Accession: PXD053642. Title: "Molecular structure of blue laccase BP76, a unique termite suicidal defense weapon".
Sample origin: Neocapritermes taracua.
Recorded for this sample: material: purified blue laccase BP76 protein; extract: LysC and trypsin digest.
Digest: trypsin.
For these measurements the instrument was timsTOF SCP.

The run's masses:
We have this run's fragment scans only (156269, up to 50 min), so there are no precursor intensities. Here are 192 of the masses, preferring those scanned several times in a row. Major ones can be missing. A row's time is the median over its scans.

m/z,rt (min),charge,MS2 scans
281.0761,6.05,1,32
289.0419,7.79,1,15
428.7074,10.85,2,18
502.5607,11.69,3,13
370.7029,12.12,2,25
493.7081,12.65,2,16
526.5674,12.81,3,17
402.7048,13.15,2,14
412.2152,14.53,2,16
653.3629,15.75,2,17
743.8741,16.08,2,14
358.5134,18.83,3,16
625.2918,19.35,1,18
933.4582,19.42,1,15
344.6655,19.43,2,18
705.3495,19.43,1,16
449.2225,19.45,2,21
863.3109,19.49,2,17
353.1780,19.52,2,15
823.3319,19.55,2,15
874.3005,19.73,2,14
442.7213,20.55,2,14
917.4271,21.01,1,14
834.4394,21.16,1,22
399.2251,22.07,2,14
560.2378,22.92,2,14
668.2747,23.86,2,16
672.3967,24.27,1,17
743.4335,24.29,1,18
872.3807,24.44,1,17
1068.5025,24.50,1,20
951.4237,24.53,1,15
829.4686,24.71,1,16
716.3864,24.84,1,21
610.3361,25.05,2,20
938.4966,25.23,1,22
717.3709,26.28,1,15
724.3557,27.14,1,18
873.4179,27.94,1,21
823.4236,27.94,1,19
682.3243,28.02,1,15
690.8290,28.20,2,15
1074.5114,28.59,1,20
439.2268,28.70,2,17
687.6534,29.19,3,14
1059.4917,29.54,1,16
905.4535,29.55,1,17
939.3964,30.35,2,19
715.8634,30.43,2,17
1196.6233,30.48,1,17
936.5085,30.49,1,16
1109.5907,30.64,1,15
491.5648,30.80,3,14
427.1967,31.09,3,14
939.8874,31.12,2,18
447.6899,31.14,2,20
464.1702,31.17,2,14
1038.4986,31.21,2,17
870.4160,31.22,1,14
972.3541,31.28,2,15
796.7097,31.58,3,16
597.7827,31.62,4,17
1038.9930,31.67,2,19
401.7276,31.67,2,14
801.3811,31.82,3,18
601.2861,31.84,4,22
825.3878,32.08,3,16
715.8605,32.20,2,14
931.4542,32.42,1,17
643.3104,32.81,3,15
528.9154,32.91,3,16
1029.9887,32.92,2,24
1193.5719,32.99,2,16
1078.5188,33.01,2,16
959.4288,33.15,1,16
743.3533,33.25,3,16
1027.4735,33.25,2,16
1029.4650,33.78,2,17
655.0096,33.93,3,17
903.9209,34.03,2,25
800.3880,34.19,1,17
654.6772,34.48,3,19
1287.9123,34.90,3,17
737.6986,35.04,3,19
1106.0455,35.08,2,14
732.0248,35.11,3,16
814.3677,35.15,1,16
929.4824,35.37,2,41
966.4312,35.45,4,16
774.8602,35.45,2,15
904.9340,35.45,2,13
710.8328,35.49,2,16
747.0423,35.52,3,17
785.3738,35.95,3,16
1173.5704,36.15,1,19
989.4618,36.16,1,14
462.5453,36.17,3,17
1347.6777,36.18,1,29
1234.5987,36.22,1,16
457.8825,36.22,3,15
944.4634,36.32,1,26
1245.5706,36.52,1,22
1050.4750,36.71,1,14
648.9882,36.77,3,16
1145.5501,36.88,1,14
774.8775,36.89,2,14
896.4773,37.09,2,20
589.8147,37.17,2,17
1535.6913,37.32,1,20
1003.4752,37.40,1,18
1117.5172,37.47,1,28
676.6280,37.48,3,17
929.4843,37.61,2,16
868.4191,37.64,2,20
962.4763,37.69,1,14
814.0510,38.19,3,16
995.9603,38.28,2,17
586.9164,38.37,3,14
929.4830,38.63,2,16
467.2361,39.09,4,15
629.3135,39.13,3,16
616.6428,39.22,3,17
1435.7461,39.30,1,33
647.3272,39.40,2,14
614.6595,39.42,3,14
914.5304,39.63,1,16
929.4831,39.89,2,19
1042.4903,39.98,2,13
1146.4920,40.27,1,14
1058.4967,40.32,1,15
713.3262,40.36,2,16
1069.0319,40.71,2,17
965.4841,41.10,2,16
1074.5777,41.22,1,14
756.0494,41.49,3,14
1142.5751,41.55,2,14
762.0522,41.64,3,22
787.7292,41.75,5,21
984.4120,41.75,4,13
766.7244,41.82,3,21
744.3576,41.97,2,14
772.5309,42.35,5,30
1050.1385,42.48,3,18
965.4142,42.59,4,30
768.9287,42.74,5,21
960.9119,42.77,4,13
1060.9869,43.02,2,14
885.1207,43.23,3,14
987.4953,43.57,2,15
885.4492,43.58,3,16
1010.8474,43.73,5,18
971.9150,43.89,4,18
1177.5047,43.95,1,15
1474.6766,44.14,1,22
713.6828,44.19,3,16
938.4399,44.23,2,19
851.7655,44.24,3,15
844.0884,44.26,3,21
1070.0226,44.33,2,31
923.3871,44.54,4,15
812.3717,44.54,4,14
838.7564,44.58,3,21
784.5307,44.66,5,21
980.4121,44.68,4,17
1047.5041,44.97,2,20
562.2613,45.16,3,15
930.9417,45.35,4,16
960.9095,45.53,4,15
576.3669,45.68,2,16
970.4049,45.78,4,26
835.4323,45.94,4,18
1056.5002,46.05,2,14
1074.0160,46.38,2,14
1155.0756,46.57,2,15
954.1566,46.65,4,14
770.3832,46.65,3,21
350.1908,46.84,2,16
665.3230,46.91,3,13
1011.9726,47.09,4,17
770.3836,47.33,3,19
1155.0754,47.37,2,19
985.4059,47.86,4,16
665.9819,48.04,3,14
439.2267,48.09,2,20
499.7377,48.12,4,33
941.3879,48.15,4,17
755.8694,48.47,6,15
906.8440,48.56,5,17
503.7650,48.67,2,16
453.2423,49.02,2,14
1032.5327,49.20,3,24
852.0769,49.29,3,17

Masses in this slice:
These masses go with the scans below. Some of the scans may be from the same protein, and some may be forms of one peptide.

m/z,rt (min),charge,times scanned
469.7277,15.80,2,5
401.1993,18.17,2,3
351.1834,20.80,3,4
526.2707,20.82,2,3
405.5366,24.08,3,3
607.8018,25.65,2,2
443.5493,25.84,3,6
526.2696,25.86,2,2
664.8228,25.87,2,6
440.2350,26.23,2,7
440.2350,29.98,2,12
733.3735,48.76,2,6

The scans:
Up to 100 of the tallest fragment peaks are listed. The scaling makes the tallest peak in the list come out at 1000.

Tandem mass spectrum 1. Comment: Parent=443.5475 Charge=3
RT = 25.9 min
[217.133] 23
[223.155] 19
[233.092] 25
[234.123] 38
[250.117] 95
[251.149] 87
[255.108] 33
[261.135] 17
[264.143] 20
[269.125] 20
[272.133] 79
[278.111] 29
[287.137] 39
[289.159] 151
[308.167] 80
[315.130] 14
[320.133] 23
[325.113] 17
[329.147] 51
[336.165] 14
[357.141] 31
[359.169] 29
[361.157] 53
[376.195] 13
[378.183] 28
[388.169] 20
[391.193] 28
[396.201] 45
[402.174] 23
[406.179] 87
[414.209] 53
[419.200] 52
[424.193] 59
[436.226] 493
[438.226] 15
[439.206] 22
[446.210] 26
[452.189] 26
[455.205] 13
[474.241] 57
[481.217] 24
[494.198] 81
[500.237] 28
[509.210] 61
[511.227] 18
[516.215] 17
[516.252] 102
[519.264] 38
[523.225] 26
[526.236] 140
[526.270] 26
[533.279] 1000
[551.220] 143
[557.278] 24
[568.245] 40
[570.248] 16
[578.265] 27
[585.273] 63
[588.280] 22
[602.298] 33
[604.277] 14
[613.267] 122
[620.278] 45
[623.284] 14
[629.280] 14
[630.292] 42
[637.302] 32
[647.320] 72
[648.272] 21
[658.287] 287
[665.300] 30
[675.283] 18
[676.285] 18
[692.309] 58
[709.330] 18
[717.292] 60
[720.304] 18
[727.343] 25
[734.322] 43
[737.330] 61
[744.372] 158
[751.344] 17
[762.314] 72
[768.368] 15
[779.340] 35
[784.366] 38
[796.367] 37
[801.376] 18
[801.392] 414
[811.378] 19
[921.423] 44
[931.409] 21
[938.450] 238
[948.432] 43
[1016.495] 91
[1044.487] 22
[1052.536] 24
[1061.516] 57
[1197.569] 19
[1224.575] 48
Proposed peptide: NYLHGPNPFNR [99%]
Peak identities: y4 at 533.279; y3 at 436.226; y7 at 801.392; y8 at 938.450; y6 at 744.372; y2 at 289.159; y4-NH3 at 516.252; a2 at 250.117; internal LH at 251.149; internal HGPN at 406.179; internal LHG at 308.167; y2-NH3 at 272.133; y5 at 647.320; b5 at 585.273; internal YLH at 414.209; y3-NH3 at 419.200; y8-NH3 at 921.423; y5-NH3 at 630.292; b5-NH3 at 568.245; y7-NH3 at 784.366; b7 at 796.367; b7-NH3 at 779.340; b6-NH3 at 665.300; internal NPF at 359.169; b2 at 278.111; b3 at 391.193; y9++ at 526.270; y6-NH3 at 727.343; a5 at 557.278; internal LH-CO at 223.155; y10-NH3 at 1197.569; b4-NH3 at 511.227; a7 at 768.368

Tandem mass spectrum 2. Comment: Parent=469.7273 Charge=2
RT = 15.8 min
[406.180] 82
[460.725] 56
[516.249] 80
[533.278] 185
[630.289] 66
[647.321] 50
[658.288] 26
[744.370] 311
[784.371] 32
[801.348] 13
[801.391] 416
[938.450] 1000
Compared with scan 1, this peptide measures about 390.18 Da lighter. The peaks in common include that scan's y4, y5, y6 and y7. Moved by the same mass: scan 1's b7 to 406.180 (b4 here).
Proposed peptide: HGPNPFNR [99%]
Peak identities: prec at 938.450; y7 at 801.391; y6 at 744.370; y4 at 533.278; b4 at 406.180; y4-NH3 at 516.249; y5-NH3 at 630.289; prec-H2O++ at 460.725; y5 at 647.321; y7-NH3 at 784.371

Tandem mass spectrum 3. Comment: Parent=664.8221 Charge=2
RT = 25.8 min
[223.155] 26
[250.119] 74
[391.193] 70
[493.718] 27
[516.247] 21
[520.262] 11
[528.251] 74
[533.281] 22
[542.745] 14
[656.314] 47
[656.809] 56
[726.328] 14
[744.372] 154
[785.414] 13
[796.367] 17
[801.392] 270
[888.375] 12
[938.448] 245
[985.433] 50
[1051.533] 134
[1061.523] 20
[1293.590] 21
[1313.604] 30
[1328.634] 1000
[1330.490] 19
The same neutral mass as scan 1, in a different charge state and at about the same time. The peaks in common include that scan's b3, b7, y4, y6, y7 and y8.
Proposed peptide: NYLHGPNPFNR [99%]
Peak identities: prec at 1328.634; y7 at 801.392; y8 at 938.448; y6 at 744.372; y9 at 1051.533; a2 at 250.119; b4 at 528.251; b3 at 391.193; prec-NH3++ at 656.314; y4 at 533.281; y4-NH3 at 516.247; b7 at 796.367

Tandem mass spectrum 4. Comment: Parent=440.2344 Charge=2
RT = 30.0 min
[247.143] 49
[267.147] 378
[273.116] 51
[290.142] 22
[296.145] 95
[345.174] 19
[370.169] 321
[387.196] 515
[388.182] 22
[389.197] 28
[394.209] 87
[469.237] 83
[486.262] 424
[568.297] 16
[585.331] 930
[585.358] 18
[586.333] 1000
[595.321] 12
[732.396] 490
Proposed peptide: FFVVPDR [99%]
Peak identities: y5 at 585.331; y3 at 387.196; y6 at 732.396; y4 at 486.262; a2 at 267.147; y3-NH3 at 370.169; b3 at 394.209; y4-NH3 at 469.237; y2-NH3 at 273.116; internal FV at 247.143; y2 at 290.142; y5-NH3 at 568.297

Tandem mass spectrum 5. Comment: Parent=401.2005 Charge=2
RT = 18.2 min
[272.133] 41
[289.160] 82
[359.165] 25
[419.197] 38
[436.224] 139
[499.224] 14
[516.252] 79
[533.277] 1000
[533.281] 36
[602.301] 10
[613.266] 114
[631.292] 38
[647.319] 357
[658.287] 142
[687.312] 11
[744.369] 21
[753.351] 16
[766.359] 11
Against scan 2, this peptide measures about 137.05 Da lighter. Recurring here: that scan's y4, y5 and y6.
Proposed peptide: GPNPFNR [99%]
Peak identities: y5 at 647.319; y3 at 436.224; y2 at 289.160; y4-NH3 at 516.252; y2-NH3 at 272.133; y3-NH3 at 419.197; y4 at 533.281; internal NPF at 359.165; y6 at 744.369

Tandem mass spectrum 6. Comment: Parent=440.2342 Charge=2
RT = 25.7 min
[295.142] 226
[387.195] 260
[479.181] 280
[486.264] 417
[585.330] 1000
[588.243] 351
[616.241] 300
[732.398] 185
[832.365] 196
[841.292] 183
The same precursor as scan 4, but 4 min earlier. The peaks in common include that scan's y3, y4, y5 and y6.
Proposed peptide: FFVVPDR [99%]
Peak identities: y5 at 585.330; y4 at 486.264; y3 at 387.195; b2 at 295.142; y6 at 732.398

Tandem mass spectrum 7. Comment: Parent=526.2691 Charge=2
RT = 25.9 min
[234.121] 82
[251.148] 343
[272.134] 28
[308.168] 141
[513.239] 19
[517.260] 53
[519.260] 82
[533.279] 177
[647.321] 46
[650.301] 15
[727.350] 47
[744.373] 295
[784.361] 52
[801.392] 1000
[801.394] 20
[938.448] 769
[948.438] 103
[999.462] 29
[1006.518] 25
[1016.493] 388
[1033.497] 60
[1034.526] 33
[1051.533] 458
Compared with scan 2, the neutral mass is about 113.08 Da heavier. Shared peaks include that scan's y4, y5, y6 and y7. Shifted by that mass: scan 2's b4 to 519.260 (b5 here).
Proposed peptide: LHGPNPFNR [99%]
Peak identities: y8 at 938.448; prec at 1051.533; b2 at 251.148; y6 at 744.373; y4 at 533.279; b3 at 308.168; b5 at 519.260; prec-H2O++ at 517.260; y7-NH3 at 784.361; y6-NH3 at 727.350; y5 at 647.321; y2-NH3 at 272.134; y7 at 801.394

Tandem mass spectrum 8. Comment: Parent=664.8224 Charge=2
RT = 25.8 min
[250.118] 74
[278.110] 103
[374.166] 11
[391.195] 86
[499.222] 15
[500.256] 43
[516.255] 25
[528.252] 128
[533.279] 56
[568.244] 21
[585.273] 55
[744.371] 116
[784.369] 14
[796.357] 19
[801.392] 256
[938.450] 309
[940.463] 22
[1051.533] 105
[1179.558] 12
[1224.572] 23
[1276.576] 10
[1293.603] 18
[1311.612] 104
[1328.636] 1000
The same precursor as scan 3 and at about the same time. Shared peaks include scan 3's b3, b4, y4, y6, y7, y8 and y9.
Proposed peptide: NYLHGPNPFNR [99%]
Peak identities: prec at 1328.636; y8 at 938.450; y7 at 801.392; b4 at 528.252; y6 at 744.371; y9 at 1051.533; b2 at 278.110; b3 at 391.195; a2 at 250.118; y4 at 533.279; b5 at 585.273; a4 at 500.256; y4-NH3 at 516.255; b5-NH3 at 568.244; y7-NH3 at 784.369; b3-NH3 at 374.166

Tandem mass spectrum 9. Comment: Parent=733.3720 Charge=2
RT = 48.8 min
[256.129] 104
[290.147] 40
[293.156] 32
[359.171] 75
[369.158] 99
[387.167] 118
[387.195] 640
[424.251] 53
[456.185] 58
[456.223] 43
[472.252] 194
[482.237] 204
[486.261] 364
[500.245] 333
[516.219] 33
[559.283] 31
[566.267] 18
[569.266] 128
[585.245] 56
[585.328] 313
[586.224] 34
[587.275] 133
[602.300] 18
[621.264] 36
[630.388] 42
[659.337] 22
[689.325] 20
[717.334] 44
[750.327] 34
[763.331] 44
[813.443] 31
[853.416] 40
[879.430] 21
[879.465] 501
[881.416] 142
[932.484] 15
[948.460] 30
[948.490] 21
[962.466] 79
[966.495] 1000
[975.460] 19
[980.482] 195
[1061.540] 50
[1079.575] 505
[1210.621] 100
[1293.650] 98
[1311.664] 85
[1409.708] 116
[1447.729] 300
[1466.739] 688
Proposed peptide: GIYD(-h2o)RFFVVPDR [30%]
Peak identities: y3 at 387.195; b9 at 1079.575; y7 at 879.465; y4 at 486.261; y5 at 585.328; b8-NH3++ at 482.237; b8 at 980.482; b7 at 881.416; b5 at 587.275; b5-H2O at 569.266; b8-H2O at 962.466; b6-NH3++ at 359.171; b9-H2O at 1061.540; b6-NH3 at 717.334; y2 at 290.147

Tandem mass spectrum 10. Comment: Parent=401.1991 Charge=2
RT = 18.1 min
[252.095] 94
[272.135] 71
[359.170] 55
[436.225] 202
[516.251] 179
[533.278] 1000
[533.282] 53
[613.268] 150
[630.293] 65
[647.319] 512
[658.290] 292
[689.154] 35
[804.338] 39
The same precursor as scan 5 and at about the same time. Shared peaks include that scan's y3, y4 and y5.
Proposed peptide: GPNPFNR [98%]
Peak identities: y5 at 647.319; y3 at 436.225; y4-NH3 at 516.251; b3-NH3 at 252.095; y2-NH3 at 272.135; y5-NH3 at 630.293; internal NPF at 359.170; y4 at 533.282

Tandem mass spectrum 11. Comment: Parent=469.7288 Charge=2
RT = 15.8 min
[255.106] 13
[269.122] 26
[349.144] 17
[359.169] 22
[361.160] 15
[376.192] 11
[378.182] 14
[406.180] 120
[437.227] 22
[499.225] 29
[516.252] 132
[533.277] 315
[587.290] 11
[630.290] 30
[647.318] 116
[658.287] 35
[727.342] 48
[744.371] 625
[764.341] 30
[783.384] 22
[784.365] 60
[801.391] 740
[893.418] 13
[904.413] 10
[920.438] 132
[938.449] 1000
Same precursor as scan 2 and at about the same time. Recurring here: scan 2's b4, y4, y5, y6 and y7.
Proposed peptide: HGPNPFNR [99%]
Peak identities: prec at 938.449; y7 at 801.391; y6 at 744.371; y4 at 533.277; y4-NH3 at 516.252; b4 at 406.180; y5 at 647.318; y7-NH3 at 784.365; y6-NH3 at 727.342; b7 at 764.341; y5-NH3 at 630.290; internal GPN at 269.122; internal NPF at 359.169; a4 at 378.182

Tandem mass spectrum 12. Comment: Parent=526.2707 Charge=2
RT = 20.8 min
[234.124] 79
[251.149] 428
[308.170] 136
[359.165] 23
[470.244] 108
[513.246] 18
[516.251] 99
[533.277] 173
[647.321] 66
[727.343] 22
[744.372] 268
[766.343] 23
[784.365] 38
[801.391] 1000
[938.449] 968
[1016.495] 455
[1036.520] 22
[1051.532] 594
Same precursor as scan 7, but 5 min earlier. Recurring here: scan 7's b2, b3, y4, y5, y6, y7 and y8.
Proposed peptide: LHGPNPFNR [99%]
Peak identities: y7 at 801.391; y8 at 938.449; prec at 1051.532; b2 at 251.149; y6 at 744.372; y4 at 533.277; b3 at 308.170; y4-NH3 at 516.251; y5 at 647.321; y7-NH3 at 784.365; internal NPF at 359.165; y6-NH3 at 727.343

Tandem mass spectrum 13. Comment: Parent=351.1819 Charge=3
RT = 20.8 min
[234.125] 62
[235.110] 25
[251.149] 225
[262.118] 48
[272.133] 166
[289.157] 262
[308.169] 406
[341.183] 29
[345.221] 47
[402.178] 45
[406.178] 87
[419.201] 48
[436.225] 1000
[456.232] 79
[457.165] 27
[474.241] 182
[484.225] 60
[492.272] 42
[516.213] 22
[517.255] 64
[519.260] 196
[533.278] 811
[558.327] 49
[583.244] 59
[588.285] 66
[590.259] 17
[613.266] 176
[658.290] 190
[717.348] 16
Same neutral mass as scan 7, in a different charge state, but 5 min earlier. The peaks in common include scan 7's b2, b3, b5 and y4.
Proposed peptide: LHGPNPFNR [99%]
Peak identities: y3 at 436.225; y4 at 533.278; b3 at 308.169; y2 at 289.157; b2 at 251.149; b5 at 519.260; y2-NH3 at 272.133; internal HGPN at 406.178; y3-NH3 at 419.201

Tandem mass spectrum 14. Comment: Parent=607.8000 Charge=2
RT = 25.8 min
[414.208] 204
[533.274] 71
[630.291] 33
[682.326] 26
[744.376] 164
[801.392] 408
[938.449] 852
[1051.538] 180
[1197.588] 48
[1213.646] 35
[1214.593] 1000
Against scan 1, this peptide measures about 114.04 Da lighter. The peaks in common include that scan's y4, y6, y7 and y8. Moved by the same mass: scan 1's b7 to 682.326 (b6 here).
Proposed peptide: YLHGPNPFNR [99%]
Peak identities: prec at 1214.593; y8 at 938.449; y7 at 801.392; b3 at 414.208; y9 at 1051.538; y6 at 744.376; y4 at 533.274; y5-NH3 at 630.291; b6 at 682.326

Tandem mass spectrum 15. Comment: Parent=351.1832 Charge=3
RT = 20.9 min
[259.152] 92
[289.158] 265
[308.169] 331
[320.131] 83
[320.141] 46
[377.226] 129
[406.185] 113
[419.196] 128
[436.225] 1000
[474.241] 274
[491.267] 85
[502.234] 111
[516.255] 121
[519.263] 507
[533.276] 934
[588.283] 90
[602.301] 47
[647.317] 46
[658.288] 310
Same neutral mass as scan 12, in a different charge state and at about the same time. The peaks in common include that scan's b3, y4 and y5.
Proposed peptide: LHGPNPFNR [99%]
Peak identities: y3 at 436.225; y4 at 533.276; b5 at 519.263; b3 at 308.169; y2 at 289.158; y3-NH3 at 419.196; y4-NH3 at 516.255; b5-NH3 at 502.234; a5 at 491.267; y5 at 647.317

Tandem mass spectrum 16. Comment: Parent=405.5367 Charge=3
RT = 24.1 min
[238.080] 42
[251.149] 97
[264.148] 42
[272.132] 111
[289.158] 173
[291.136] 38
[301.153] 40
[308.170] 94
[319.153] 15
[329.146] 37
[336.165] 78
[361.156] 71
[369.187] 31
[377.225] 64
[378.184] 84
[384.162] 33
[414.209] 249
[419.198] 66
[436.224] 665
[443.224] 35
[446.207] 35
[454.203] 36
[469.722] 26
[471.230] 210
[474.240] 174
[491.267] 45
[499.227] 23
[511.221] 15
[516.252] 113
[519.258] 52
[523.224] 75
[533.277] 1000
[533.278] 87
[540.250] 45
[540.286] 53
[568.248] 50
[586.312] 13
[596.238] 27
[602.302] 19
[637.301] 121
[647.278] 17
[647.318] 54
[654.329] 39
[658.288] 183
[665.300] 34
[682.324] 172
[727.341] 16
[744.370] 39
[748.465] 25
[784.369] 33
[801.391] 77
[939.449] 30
The same neutral mass as scan 14, at another charge, but 2 min earlier. Recurring here: scan 14's b3, b6, y4, y6 and y7.
Proposed peptide: YLHGPNPFNR [99%]
Peak identities: y3 at 436.224; b3 at 414.209; b4 at 471.230; y2 at 289.158; b6 at 682.324; y4-NH3 at 516.252; y2-NH3 at 272.132; internal LH at 251.149; internal LHG at 308.170; y4 at 533.278; y7 at 801.391; y3-NH3 at 419.198; y5 at 647.318; y6 at 744.370; a6 at 654.329; b6-NH3 at 665.300; y7-NH3 at 784.369; y8++ at 469.722; y6-NH3 at 727.341

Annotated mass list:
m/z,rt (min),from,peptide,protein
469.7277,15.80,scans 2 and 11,HGPNPFNR,Laccase BP76 (A0A0S3AND7)
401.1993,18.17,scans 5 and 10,GPNPFNR,Laccase BP76 (A0A0S3AND7)
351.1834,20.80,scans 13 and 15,LHGPNPFNR,Laccase BP76 (A0A0S3AND7)
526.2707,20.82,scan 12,LHGPNPFNR,Laccase BP76 (A0A0S3AND7)
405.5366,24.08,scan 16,YLHGPNPFNR,Laccase BP76 (A0A0S3AND7)
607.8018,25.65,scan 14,YLHGPNPFNR,Laccase BP76 (A0A0S3AND7)
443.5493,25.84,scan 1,NYLHGPNPFNR,Laccase BP76 (A0A0S3AND7)
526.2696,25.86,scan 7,LHGPNPFNR,Laccase BP76 (A0A0S3AND7)
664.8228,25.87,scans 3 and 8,NYLHGPNPFNR,Laccase BP76 (A0A0S3AND7)
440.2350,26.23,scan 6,FFVVPDR,Laccase BP76 (A0A0S3AND7)
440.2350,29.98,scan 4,FFVVPDR,Laccase BP76 (A0A0S3AND7)
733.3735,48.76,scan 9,GIYD(-h2o)RFFVVPDR (only a guess),"Laccase BP76 (A0A0S3AND7), if the peptide is right"

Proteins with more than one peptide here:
- Scans 1, 2, 3, 4, 5, 6, 7, 8, 10, 11, 12, 13, 14, 15 and 16: 6 peptides of Laccase BP76 (A0A0S3AND7, Neocapritermes taracua). These scans cover residues 440-450 and 456-462 of its 657 residues. Scan 9 may belong here too.